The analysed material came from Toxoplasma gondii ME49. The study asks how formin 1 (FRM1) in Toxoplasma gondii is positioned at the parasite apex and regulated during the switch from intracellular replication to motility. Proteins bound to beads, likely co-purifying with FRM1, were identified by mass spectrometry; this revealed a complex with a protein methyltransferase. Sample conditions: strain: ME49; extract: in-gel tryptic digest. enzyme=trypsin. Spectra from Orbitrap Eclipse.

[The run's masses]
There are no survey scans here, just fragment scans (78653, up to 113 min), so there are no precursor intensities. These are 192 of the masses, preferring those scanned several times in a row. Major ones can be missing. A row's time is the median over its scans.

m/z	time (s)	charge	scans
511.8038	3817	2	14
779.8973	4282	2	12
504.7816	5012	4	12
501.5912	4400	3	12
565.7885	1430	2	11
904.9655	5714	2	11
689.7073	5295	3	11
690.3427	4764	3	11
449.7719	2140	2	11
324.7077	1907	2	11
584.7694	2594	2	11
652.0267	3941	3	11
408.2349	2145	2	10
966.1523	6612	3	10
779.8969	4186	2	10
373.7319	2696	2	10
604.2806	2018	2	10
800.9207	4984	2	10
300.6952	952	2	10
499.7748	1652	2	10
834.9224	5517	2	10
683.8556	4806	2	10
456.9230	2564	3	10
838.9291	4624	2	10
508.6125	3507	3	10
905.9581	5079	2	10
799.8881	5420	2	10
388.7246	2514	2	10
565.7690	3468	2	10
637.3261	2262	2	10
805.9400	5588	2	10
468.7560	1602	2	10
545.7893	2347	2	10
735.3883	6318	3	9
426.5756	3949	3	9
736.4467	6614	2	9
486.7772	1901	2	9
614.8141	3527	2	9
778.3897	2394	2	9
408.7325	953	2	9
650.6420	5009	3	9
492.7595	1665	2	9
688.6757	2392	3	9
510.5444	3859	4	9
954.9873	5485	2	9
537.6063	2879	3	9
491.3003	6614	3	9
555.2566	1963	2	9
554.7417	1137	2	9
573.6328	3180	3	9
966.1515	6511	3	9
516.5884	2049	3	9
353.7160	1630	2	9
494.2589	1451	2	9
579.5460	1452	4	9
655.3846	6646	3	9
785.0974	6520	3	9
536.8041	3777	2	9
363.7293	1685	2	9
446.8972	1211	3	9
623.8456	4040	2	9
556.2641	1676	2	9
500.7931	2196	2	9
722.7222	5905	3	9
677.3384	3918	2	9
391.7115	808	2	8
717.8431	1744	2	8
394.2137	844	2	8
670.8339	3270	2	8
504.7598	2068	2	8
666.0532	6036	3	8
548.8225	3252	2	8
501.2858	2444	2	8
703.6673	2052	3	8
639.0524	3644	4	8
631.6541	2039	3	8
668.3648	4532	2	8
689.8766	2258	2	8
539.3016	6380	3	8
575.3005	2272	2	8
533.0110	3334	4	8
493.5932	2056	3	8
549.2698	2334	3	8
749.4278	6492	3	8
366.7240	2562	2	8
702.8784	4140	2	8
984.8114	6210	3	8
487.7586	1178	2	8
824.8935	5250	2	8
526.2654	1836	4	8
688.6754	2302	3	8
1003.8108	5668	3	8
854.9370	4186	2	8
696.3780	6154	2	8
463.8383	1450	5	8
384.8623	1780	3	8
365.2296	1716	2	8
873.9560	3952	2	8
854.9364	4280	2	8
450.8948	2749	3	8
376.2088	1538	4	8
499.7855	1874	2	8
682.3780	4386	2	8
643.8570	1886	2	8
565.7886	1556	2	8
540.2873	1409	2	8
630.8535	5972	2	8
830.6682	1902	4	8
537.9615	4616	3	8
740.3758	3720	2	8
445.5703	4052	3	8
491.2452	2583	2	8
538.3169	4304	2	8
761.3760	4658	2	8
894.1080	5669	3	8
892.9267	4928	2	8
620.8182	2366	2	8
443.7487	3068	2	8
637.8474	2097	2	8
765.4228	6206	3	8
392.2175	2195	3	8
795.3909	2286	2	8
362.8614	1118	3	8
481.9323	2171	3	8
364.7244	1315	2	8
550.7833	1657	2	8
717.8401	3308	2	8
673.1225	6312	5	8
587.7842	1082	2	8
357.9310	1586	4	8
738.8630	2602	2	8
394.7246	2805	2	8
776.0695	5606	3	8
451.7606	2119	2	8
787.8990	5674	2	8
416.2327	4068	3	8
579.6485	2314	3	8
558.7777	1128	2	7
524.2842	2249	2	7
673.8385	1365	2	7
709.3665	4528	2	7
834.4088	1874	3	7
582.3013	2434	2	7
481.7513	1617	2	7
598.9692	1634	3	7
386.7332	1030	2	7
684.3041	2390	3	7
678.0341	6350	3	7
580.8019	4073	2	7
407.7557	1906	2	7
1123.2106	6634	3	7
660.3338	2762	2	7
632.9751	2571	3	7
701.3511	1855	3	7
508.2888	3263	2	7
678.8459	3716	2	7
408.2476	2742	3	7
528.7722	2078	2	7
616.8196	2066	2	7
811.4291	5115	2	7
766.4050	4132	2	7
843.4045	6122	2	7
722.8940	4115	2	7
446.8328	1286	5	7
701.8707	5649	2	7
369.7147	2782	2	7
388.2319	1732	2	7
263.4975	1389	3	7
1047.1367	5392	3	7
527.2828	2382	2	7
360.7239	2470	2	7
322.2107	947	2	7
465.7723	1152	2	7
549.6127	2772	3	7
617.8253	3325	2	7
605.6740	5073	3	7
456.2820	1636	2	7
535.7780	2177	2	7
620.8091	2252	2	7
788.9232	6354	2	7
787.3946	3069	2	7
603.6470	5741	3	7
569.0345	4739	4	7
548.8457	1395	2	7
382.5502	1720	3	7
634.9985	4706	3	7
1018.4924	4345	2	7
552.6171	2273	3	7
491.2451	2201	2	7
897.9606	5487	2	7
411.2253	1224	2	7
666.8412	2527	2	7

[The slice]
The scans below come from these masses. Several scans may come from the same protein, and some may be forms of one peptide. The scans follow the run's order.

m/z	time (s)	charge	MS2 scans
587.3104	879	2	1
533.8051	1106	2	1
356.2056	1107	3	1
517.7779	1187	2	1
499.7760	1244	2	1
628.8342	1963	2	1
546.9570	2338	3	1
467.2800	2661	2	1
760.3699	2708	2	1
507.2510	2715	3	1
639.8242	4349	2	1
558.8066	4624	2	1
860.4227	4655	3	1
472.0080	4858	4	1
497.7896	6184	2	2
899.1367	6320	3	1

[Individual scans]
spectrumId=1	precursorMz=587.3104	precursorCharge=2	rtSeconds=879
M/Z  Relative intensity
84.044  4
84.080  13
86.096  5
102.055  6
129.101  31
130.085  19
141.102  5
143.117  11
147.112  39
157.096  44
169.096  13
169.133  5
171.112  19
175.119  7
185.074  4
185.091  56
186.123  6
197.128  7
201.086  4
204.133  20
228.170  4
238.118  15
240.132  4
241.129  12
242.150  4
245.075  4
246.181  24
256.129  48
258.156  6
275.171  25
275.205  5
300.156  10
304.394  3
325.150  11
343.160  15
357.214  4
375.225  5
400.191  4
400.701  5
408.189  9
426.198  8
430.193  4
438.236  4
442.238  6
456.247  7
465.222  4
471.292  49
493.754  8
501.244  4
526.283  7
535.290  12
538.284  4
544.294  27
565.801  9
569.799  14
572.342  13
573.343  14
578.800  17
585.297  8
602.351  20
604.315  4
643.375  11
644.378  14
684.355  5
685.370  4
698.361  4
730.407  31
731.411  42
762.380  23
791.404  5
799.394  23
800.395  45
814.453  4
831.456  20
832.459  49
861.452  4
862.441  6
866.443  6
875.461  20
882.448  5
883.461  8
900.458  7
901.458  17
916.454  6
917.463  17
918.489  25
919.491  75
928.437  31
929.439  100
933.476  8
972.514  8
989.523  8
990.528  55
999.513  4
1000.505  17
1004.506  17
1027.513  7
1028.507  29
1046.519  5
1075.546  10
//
Sequence: SPASTSATPVAGK, firm
From: Uncharacterized protein (TGME49_258970, S8F418)
What each peak is: {"b2": 185.091, "y5": 471.292, "b3": 256.129, "a2": 157.096, "y1": 147.112, "y1-18": 129.101, "y8": 730.407, "y3": 275.171, "y10": 918.489, "y2": 204.133, "y9": 831.456, "y1-17": 130.085, "prec-17^2": 578.800, "y10-17": 901.458, "b3-18": 238.118, "b4": 343.160, "y6": 572.342, "immonium K-17": 84.080, "y7": 643.375, "b4-18": 325.150, "b5-18": 426.198, "y11": 989.523, "y2-18": 186.123, "y4-17": 357.214}

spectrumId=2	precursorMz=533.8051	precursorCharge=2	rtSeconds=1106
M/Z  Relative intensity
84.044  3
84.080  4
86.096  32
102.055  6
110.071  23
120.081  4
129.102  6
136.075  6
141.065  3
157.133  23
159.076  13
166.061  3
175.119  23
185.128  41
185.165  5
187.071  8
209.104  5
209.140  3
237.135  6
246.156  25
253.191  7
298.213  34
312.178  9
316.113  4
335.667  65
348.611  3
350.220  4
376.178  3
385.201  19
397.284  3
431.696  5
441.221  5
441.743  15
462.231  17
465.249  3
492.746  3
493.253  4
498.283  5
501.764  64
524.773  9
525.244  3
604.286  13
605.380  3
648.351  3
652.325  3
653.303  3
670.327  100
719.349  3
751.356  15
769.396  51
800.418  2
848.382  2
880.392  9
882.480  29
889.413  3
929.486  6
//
Sequence: ALLVHASEAR, firm
From: Uncharacterized protein (TGME49_258970, S8F418)
What each peak is: {"y6": 670.327, "y6^2": 335.667, "y7": 769.396, "b2": 185.128, "b3": 298.213, "immonium L/I": 86.096, "y8": 882.480, "y2": 246.156, "a2": 157.133, "y1": 175.119, "immonium H": 110.071, "y7^2": 385.201, "y4": 462.231, "y8^2": 441.743, "internal-AS": 159.076, "immonium E": 102.055, "internal-VH": 237.135, "y9^2": 498.283, "internal-HA": 209.104, "internal-LVH": 350.220, "y6-17": 653.303, "internal-AS-18": 141.065, "internal-VH-28": 209.140, "immonium E-18": 84.044, "b6": 605.380, "b4": 397.284}

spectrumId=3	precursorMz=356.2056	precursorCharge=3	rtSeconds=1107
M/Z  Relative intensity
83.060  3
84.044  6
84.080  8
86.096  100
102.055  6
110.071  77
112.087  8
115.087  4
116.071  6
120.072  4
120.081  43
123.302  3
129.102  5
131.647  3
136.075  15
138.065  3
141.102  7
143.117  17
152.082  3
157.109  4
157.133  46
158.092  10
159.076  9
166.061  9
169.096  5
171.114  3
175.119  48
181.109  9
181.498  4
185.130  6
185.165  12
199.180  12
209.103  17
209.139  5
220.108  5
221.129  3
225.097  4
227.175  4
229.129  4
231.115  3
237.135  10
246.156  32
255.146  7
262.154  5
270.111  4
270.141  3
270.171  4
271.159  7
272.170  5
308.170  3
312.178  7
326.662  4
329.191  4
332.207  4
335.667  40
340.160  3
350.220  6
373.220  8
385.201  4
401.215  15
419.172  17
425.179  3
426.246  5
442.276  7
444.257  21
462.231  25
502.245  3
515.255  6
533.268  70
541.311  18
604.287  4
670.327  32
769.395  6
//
Same neutral mass as scan 2, at another charge and at about the same time. Shared peaks include scan 2's b2, y1, y2, y4, y6, y6^2, y7 and y7^2.
Sequence: ALLVHASEAR, firm
From: Uncharacterized protein (TGME49_258970, S8F418)
What each peak is: {"immonium L/I": 86.096, "immonium H": 110.071, "y5": 533.268, "y1": 175.119, "a2": 157.133, "y6^2": 335.667, "y2": 246.156, "y6": 670.327, "y4": 462.231, "internal-HA": 209.103, "internal-LL-28": 199.180, "y1-17": 158.092, "internal-VH": 237.135, "internal-AS": 159.076, "internal-HA-28": 181.109, "immonium R-17": 112.087, "y7": 769.395, "b2": 185.130, "y5-18": 515.255, "immonium E": 102.055, "immonium E-18": 84.044, "internal-LVH": 350.220, "internal-VH-28": 209.139, "y6-18^2": 326.662, "y7^2": 385.201, "internal-LL": 227.175, "y2-17": 229.129, "y1-18": 157.109, "internal-VHA": 308.170, "internal-HASE": 425.179}

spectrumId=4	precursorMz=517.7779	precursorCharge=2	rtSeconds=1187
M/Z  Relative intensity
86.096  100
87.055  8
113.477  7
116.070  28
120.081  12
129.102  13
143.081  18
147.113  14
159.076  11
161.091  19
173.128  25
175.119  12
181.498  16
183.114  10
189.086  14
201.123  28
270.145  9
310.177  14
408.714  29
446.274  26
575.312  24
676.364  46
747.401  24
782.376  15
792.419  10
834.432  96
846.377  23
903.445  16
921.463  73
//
Sequence: LSSATETGLR, firm
From: Uncharacterized protein (TGME49_258970, S8F418)
What each peak is: {"immonium L/I": 86.096, "y8": 834.432, "y9": 921.463, "y6": 676.364, "y8-18^2": 408.714, "b2": 201.123, "y4": 446.274, "a2": 173.128, "y7": 747.401, "y5": 575.312, "y9-18": 903.445, "y1": 175.119, "internal-SA": 159.076, "b2-18": 183.114, "b3-18": 270.145}

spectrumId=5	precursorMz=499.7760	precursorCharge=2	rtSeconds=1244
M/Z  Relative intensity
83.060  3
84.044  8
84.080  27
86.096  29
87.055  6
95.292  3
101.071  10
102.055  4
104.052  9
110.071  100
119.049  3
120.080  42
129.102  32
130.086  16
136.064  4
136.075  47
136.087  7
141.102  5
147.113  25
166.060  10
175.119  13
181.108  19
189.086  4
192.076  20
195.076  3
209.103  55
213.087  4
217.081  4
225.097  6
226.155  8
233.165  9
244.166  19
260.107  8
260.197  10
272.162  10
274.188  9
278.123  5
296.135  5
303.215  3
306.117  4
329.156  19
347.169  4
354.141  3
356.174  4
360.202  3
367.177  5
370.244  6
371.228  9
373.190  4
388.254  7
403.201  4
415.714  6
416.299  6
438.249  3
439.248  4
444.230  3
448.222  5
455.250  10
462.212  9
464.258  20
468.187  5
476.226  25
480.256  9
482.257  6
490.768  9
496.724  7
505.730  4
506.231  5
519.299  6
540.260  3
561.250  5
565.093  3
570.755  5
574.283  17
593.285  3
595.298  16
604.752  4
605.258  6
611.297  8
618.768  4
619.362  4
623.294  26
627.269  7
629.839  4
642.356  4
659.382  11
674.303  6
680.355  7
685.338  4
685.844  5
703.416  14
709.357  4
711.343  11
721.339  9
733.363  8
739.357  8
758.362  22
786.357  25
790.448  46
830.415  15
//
Sequence: AHSALMQLK, firm
From: Uncharacterized protein (TGME49_258970, S8F418)
What each peak is: {"immonium H": 110.071, "b2": 209.103, "y7": 790.448, "y1-18": 129.102, "immonium L/I": 86.096, "immonium K-17": 84.080, "y1": 147.113, "y8^2": 464.258, "a2": 181.108, "y1-17": 130.086, "y6": 703.416, "y2": 260.197, "internal-SAL": 272.162, "y8-18^2": 455.250, "immonium Q": 101.071, "prec-18^2": 490.768, "b7-18": 721.339, "y3-17": 371.228, "immonium M": 104.052, "b5": 480.256, "b6": 611.297, "immonium Q-17": 84.044, "b7": 739.357, "y3": 388.254, "y4": 519.299, "y3-18": 370.244, "b3": 296.135, "b3-18": 278.123, "internal-LMQ": 373.190, "internal-SALM": 403.201, "b6-18": 593.285, "internal-ALMQ": 444.230}

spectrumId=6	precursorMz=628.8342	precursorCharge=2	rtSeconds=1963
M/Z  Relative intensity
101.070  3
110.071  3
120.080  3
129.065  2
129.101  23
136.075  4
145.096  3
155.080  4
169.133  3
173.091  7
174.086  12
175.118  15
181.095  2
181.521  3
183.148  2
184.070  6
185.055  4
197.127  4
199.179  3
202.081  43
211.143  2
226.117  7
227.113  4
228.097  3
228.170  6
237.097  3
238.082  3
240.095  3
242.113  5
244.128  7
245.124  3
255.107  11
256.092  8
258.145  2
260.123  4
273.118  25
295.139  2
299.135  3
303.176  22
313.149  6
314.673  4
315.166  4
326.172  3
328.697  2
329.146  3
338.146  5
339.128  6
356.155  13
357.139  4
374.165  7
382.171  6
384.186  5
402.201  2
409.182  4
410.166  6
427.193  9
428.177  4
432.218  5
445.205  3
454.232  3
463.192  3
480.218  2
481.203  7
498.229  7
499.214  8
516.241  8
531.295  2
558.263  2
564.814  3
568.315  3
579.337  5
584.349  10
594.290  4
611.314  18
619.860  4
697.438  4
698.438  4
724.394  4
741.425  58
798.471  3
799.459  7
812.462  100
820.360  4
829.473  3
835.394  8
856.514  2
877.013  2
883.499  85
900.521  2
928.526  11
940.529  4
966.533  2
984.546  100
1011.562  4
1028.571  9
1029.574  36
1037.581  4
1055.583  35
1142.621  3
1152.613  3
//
Sequence: NSATAALPVEQR, firm
From: Uncharacterized protein (TGME49_258970, S8F418)
What each peak is: {"y7": 812.462, "y9": 984.546, "y8": 883.499, "y6": 741.425, "b2": 202.081, "y10": 1055.583, "b3": 273.118, "y2": 303.176, "b7-18": 611.314, "y1": 175.118, "b4-18": 356.155, "a2": 174.086, "b3-18": 255.107, "b5-18": 427.193, "b6-17": 499.214, "b6": 516.241, "b3-17": 256.092, "internal-ATA-18": 226.117, "b4": 374.165, "internal-ATA": 244.128, "b6-18": 498.229, "internal-AT": 173.091, "b2-18": 184.070, "internal-SAT-18": 242.113, "y3": 432.218, "internal-ATAA": 315.166, "y6-17": 724.394, "internal-PV": 197.127, "internal-AT-18": 155.080, "b2-17": 185.055, "b5-17": 428.177, "y10-18": 1037.581, "internal-SAT": 260.123, "b4-17": 357.139, "immonium Q": 101.070, "internal-AT-28": 145.096, "internal-PV-28": 169.133, "internal-PVE": 326.172, "y11": 1142.621, "internal-PVEQ": 454.232, "b5": 445.205, "a3": 245.124, "y9-18": 966.533, "internal-LP": 211.143, "internal-LP-28": 183.148, "y4": 531.295}

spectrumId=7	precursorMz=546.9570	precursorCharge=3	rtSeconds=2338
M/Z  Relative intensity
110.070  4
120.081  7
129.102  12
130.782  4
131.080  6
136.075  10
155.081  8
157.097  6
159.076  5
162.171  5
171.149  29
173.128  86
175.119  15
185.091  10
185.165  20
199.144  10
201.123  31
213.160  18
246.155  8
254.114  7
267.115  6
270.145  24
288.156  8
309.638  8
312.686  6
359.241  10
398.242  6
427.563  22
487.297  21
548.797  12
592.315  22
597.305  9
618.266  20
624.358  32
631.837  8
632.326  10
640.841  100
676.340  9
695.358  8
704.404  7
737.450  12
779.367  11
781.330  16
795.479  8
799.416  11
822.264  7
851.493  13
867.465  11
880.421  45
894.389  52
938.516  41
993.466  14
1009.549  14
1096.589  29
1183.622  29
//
Sequence: SLSAPSSASNLHQALR, firm
From: Uncharacterized protein (TGME49_258970, S8F418)
What each peak is: {"y12^2": 640.841, "a2": 173.128, "y8": 938.516, "y5": 624.358, "b2": 201.123, "y11": 1183.622, "y10": 1096.589, "b3-18": 270.145, "y11^2": 592.315, "y4": 487.297, "y1": 175.119, "y9": 1009.549, "y7": 851.493, "y6": 737.450, "y10^2": 548.797, "y12-17^2": 632.326, "y3": 359.241, "internal-PS": 185.091, "b14^2": 676.340, "b3": 288.156, "y12-18^2": 631.837, "y5^2": 312.686, "internal-SA-28": 131.080, "internal-PS-28": 157.097, "internal-SA": 159.076, "immonium H": 110.070}

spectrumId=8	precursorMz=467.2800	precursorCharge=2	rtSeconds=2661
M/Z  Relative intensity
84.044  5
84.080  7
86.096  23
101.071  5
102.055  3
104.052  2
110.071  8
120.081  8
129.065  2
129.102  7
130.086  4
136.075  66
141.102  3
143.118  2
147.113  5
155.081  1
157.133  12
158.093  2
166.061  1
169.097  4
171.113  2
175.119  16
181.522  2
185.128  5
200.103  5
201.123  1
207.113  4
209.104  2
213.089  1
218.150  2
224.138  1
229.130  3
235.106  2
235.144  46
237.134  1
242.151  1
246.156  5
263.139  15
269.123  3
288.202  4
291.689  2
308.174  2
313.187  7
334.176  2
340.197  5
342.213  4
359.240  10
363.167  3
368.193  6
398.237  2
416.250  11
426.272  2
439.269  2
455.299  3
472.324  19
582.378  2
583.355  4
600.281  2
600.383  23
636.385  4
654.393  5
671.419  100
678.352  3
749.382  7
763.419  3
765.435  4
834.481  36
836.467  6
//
Sequence: VYAQLLAR, firm
From: Uncharacterized protein (TGME49_258970, S8F418)
What each peak is: {"y6": 671.419, "immonium Y": 136.075, "a2": 235.144, "y7": 834.481, "immonium L/I": 86.096, "y5": 600.383, "y4": 472.324, "y1": 175.119, "b2": 263.139, "internal-LA-28": 157.133, "y3": 359.240, "internal-AQL": 313.187, "internal-LA": 185.128, "internal-AQ": 200.103, "immonium Q-17": 84.044, "immonium Q": 101.071, "y2": 246.156, "y6-17": 654.393, "y5-17": 583.355, "y3-17": 342.213, "internal-YA-28": 207.113, "internal-YAQ": 363.167, "y2-17": 229.130, "y4-17": 455.299, "y1-17": 158.093, "internal-YA": 235.106, "b3": 334.176, "internal-AQLL": 426.272, "internal-QL": 242.151}

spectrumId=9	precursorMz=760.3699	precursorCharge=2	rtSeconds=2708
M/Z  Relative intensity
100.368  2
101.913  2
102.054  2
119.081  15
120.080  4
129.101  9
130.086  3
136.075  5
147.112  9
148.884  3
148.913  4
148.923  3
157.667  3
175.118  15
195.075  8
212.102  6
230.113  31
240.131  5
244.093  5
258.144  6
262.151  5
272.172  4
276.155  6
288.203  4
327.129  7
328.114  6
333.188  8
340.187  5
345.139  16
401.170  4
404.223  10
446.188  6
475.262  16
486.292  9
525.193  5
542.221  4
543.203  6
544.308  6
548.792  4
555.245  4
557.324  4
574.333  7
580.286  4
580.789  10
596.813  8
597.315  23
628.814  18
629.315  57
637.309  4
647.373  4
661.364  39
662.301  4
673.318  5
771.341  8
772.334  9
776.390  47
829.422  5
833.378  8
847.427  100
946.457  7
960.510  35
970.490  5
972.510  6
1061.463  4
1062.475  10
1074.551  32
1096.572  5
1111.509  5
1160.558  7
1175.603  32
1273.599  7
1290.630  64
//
Sequence: TQDTNLADSVAAASR, firm
From: Uncharacterized protein (TGME49_258970, S8F418)
What each peak is: {"y9": 847.427, "y13": 1290.630, "y8": 776.390, "y7": 661.364, "y10": 960.510, "y11": 1074.551, "y12": 1175.603, "b2": 230.113, "b3": 345.139, "y5": 475.262, "y1": 175.118, "y4": 404.223, "y3": 333.188, "y6": 574.333, "b3-18": 327.129, "y13-17": 1273.599, "b3-17": 328.114, "b5-17": 543.203, "b2-18": 212.102, "internal-SVA": 258.144, "b4": 446.188, "y9-18": 829.422, "y2": 262.151, "b6": 673.318, "internal-QD": 244.093, "y13-17^2": 637.309, "b5-18": 542.221}

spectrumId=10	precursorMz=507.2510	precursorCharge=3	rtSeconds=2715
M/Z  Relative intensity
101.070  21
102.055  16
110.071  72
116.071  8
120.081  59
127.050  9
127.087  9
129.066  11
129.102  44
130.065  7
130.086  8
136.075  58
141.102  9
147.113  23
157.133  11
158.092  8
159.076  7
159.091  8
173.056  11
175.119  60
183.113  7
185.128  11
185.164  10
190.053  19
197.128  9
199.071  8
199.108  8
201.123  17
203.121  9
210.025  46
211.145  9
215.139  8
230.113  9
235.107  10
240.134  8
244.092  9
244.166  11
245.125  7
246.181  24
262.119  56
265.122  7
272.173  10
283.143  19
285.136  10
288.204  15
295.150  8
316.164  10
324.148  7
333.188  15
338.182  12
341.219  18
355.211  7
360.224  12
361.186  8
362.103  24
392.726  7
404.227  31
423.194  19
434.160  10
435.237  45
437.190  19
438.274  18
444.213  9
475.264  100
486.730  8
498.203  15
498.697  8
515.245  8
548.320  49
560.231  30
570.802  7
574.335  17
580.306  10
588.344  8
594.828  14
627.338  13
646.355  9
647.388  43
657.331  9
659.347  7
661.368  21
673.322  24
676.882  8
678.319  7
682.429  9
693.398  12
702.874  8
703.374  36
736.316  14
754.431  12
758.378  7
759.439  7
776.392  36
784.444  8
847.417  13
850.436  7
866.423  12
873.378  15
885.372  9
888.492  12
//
The same neutral mass as scan 9, in a different charge state and at about the same time. Shared peaks include that scan's y1, y3, y4, y5, y6, y7, y8 and y9.
Sequence: TQDTNLADSVAAASR, firm
From: Uncharacterized protein (TGME49_258970, S8F418)
What each peak is: {"y5": 475.264, "y1": 175.119, "y8": 776.392, "y4": 404.227, "b5": 560.231, "b6": 673.322, "y7": 661.368, "immonium Q": 101.070, "y6": 574.335, "y3": 333.188, "y9": 847.417, "y3-17": 316.164, "b2": 230.113, "internal-DTNL": 444.213, "y1-17": 158.092, "y8-18": 758.378, "y2-17": 245.125}

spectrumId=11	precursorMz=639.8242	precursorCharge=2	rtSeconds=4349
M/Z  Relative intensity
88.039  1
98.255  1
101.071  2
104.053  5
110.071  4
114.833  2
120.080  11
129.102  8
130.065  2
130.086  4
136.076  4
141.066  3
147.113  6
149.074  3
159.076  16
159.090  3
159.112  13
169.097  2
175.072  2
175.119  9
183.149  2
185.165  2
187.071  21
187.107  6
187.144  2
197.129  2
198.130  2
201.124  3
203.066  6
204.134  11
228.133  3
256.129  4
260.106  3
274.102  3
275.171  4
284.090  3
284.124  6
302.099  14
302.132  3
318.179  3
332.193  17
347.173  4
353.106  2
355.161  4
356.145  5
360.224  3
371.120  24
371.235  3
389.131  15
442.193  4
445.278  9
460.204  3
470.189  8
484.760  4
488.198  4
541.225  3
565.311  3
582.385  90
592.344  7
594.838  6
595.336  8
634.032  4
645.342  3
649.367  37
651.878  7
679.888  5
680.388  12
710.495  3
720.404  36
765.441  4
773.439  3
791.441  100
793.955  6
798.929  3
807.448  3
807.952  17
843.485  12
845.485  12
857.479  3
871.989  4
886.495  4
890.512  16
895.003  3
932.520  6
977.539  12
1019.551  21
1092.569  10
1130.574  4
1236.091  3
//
Sequence: DADSVAAGFLGGAK, good
From: Uncharacterized protein (TGME49_258970, S8F418)
What each peak is: {"y9": 791.441, "y7": 649.367, "y8": 720.404, "b4-18": 371.120, "b2": 187.071, "y4": 332.193, "y10": 890.512, "a2": 159.076, "b4": 389.131, "b3": 302.099, "internal-SV-28": 159.112, "y11": 977.539, "immonium F": 120.080, "y12": 1092.569, "y5": 445.278, "b5-18": 470.189, "y1-18": 129.102, "y6": 592.344, "internal-SV": 187.107, "internal-DS": 203.066, "internal-DSV-18": 284.124, "y1": 147.113, "b5": 488.198, "internal-AAGF": 347.173, "y1-17": 130.086, "y3": 275.171, "internal-GFL": 318.179, "y2-17": 201.124, "a5": 460.204, "b3-18": 284.090, "b6-18": 541.225, "a3": 274.102, "internal-LGG": 228.133, "internal-DSV": 302.132, "internal-DS-28": 175.072, "internal-SV-18": 169.097, "a1": 88.039}

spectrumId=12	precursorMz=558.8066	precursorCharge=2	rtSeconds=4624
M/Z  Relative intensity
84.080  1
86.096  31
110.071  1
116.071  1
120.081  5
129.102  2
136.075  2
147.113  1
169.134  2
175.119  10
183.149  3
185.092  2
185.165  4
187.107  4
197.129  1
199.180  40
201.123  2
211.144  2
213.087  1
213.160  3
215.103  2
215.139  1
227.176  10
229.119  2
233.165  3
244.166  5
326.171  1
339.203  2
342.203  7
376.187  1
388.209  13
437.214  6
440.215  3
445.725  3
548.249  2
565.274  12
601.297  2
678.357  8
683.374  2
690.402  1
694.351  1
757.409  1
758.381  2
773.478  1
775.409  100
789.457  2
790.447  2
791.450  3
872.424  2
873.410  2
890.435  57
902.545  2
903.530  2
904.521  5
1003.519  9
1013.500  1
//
Sequence: IIDPLQFDR, firm
From: Uncharacterized protein (TGME49_258970, S8F418)
What each peak is: {"y6": 775.409, "y7": 890.435, "a2": 199.180, "immonium L/I": 86.096, "y6^2": 388.209, "y4": 565.274, "b2": 227.176, "y1": 175.119, "y8": 1003.519, "y5": 678.357, "b3": 342.203, "y3": 437.214, "immonium F": 120.081, "internal-PL-28": 183.149, "y7^2": 445.725, "y7-17": 873.410, "y6-17": 758.381, "internal-PLQ": 339.203, "internal-ID": 229.119, "internal-ID-28": 201.123, "y4-17": 548.249, "y7-18": 872.424, "internal-PL": 211.144, "internal-PLQFD": 601.297, "internal-DP-28": 185.092, "internal-IDP": 326.171, "internal-DP": 213.087}

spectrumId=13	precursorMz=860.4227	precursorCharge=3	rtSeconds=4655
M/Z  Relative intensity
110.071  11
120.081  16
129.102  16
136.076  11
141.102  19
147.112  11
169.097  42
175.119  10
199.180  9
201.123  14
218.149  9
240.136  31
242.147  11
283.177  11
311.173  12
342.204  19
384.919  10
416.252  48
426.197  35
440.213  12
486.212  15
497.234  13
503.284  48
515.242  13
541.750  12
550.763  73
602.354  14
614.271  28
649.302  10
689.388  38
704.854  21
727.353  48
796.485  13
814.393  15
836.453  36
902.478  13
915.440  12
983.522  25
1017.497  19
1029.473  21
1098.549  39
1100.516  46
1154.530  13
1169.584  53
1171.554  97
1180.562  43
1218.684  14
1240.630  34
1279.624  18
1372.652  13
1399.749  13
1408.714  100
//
Sequence: NYHAQLSTNAAPAAADFFSVSPTAK, firm
From: Uncharacterized protein (TGME49_258970, S8F418)
What each peak is: {"y14": 1408.714, "b11": 1171.554, "b10^2": 550.763, "y11": 1169.584, "y4": 416.252, "y5": 503.284, "b6": 727.353, "b10": 1100.516, "internal-AP": 169.097, "y10": 1098.549, "y7": 689.388, "y8": 836.453, "internal-PAAAD": 426.197, "y12": 1240.630, "internal-AAP": 240.136, "b5": 614.271, "y9": 983.522, "y14^2": 704.854, "b9": 1029.473, "internal-AP-28": 141.102, "y1-18": 129.102, "immonium F": 120.081, "b7": 814.393, "b4": 486.212, "y2-17": 201.123, "y6": 602.354, "b9^2": 515.242, "b11-17": 1154.530, "b10-18^2": 541.750, "b8": 915.440, "internal-AAPA": 311.173, "immonium Y": 136.076, "immonium H": 110.071, "y1": 147.112, "y2": 218.149}

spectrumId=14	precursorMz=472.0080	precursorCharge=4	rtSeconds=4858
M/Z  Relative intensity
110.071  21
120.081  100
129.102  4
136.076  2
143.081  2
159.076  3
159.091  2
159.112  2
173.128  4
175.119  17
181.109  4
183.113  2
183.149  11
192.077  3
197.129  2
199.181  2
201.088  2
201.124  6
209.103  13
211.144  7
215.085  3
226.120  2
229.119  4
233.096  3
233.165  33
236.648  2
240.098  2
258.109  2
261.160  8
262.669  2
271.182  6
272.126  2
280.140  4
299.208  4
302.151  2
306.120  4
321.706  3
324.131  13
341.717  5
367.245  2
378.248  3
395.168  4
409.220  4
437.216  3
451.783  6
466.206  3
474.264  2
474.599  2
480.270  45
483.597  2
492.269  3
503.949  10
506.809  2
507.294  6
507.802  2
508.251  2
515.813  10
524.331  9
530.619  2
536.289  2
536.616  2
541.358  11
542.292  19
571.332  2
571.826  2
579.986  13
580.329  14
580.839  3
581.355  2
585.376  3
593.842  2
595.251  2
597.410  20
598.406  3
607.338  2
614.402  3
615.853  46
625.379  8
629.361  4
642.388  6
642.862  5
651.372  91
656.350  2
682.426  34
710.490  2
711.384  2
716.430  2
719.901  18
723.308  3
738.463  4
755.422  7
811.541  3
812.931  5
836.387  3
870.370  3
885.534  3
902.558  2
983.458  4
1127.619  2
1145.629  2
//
Sequence: FLDAHAAEQFLTPLRR, firm
From: Uncharacterized protein (TGME49_258970, S8F418)
What each peak is: {"immonium F": 120.081, "y11^2": 651.372, "y10^2": 615.853, "y12^3": 480.270, "a2": 233.165, "immonium H": 110.071, "y14^3": 542.292, "y12^2": 719.901, "y1": 175.119, "y9^2": 580.329, "y15^3": 579.986, "internal-DAH": 324.131, "internal-AH": 209.103, "internal-PL-28": 183.149, "y4": 541.358, "y8^2": 515.813, "y13^3": 503.949, "y4-17": 524.331, "b2": 261.160, "y5-17": 625.379, "internal-PL": 211.144, "y13^2": 755.422, "y4^2": 271.182, "y8-17^2": 507.294, "internal-LD-28": 201.124, "y7^2": 451.783, "y14^2": 812.931, "y11-17^2": 642.862, "internal-DAHA": 395.168, "internal-LD": 229.119, "y6-17": 738.463, "internal-AH-28": 181.109, "b9": 983.458, "internal-AHA": 280.140, "y7-17": 885.534, "y5^2": 321.706, "internal-LDAH": 437.216, "y6^2": 378.248, "y9-18^2": 571.332, "internal-EQ": 258.109, "y9-17^2": 571.826, "y7": 902.558, "y12-17^2": 711.384, "internal-PLR": 367.245, "internal-AE": 201.088, "y4-17^2": 262.669, "y8-18^2": 506.809, "y10-17^2": 607.338, "internal-AA": 143.081, "internal-EQ-18": 240.098, "internal-AAE": 272.126}

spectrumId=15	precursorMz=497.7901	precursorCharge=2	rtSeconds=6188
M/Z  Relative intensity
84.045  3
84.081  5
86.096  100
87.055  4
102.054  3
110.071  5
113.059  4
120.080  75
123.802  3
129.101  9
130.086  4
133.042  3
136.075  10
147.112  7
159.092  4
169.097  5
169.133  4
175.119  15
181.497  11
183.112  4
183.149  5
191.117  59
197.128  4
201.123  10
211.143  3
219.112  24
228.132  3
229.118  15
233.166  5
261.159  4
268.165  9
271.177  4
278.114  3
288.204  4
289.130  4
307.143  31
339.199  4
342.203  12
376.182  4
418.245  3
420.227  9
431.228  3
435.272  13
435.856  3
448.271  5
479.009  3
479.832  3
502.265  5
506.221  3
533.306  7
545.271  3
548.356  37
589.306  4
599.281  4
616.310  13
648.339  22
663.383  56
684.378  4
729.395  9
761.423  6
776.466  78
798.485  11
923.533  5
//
Sequence: AFLDLFLR, firm
From: Uncharacterized protein (TGME49_258970, S8F418)
What each peak is: {"immonium L/I": 86.096, "y6": 776.466, "immonium F": 120.080, "a2": 191.117, "y5": 663.383, "y4": 548.356, "b2": 219.112, "internal-LD": 229.118, "y1": 175.119, "y3": 435.272, "internal-LDL": 342.203, "internal-LD-28": 201.123, "y7": 923.533, "internal-FL-28": 233.166, "y2-17": 271.177, "y2": 288.204, "internal-FL": 261.159, "y3-17": 418.245}

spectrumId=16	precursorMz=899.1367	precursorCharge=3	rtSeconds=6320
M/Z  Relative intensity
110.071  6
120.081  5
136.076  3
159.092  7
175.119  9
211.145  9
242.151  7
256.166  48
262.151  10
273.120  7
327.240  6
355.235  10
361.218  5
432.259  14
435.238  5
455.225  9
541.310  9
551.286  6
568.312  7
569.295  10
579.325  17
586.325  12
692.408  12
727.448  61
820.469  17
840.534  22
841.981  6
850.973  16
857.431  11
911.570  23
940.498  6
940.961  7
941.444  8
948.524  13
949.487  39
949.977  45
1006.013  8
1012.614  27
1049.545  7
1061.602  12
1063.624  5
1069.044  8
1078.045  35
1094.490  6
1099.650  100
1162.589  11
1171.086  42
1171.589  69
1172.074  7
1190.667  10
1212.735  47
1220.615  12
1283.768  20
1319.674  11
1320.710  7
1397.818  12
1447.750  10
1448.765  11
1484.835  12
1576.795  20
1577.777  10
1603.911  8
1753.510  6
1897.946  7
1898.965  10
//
Sequence: AAIVWGSLPSHEQEELQQLFAVSR, firm
From: Uncharacterized protein (TGME49_258970, S8F418)
What each peak is: {"y20^2 13C": 1171.589, "b3": 256.166, "y20^2": 1171.086, "y16^2": 949.487, "y19^2": 1078.045, "y13": 1576.795, "y7": 820.469, "y5": 579.325, "y4": 432.259, "y8": 948.524, "y21^2": 1220.615, "y6": 692.408, "y9": 1061.602, "y11": 1319.674, "y14^2": 857.431, "y12 13C": 1448.765, "y10": 1190.667, "y12": 1447.750, "y16 13C": 1898.965, "y2": 262.151, "b4": 355.235, "y1": 175.119, "internal-LP": 211.145, "b5": 541.310, "y17^2": 1006.013, "y19-18^2": 1069.044, "y18^2": 1049.545, "immonium W": 159.092, "y16-17^2": 940.961, "y16": 1897.946, "internal-LQ": 242.151, "b11-18^2": 551.286, "immonium H": 110.071, "a4": 327.240, "internal-LPSH": 435.238, "immonium F": 120.081, "y3": 361.218}

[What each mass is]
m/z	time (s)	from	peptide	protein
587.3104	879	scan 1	SPASTSATPVAGK	Uncharacterized protein (S8F418)
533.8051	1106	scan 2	ALLVHASEAR	Uncharacterized protein (S8F418)
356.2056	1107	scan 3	ALLVHASEAR	Uncharacterized protein (S8F418)
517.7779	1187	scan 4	LSSATETGLR	Uncharacterized protein (S8F418)
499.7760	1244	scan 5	AHSALMQLK	Uncharacterized protein (S8F418)
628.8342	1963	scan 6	NSATAALPVEQR	Uncharacterized protein (S8F418)
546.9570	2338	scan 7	SLSAPSSASNLHQALR	Uncharacterized protein (S8F418)
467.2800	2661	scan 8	VYAQLLAR	Uncharacterized protein (S8F418)
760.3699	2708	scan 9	TQDTNLADSVAAASR	Uncharacterized protein (S8F418)
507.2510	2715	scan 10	TQDTNLADSVAAASR	Uncharacterized protein (S8F418)
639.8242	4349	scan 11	DADSVAAGFLGGAK	Uncharacterized protein (S8F418)
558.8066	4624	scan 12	IIDPLQFDR	Uncharacterized protein (S8F418)
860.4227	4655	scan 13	NYHAQLSTNAAPAAADFFSVSPTAK	Uncharacterized protein (S8F418)
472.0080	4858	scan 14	FLDAHAAEQFLTPLRR	Uncharacterized protein (S8F418)
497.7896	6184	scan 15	AFLDLFLR	Uncharacterized protein (S8F418)
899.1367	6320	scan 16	AAIVWGSLPSHEQEELQQLFAVSR	Uncharacterized protein (S8F418)

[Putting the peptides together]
- Scans 1, 2, 3, 4, 5, 6, 7, 8, 9, 10, 11, 12, 13, 14, 15 and 16: 14 peptides of Uncharacterized protein (TGME49_258970, S8F418). These scans cover residues 1253-1264, 1268-1275, 1401-1426, 1465-1472, 1510-1525, 1544-1553, 1737-1761, 1792-1804, 1944-1996, 2026-2034 and 2084-2092 of its 3039 residues.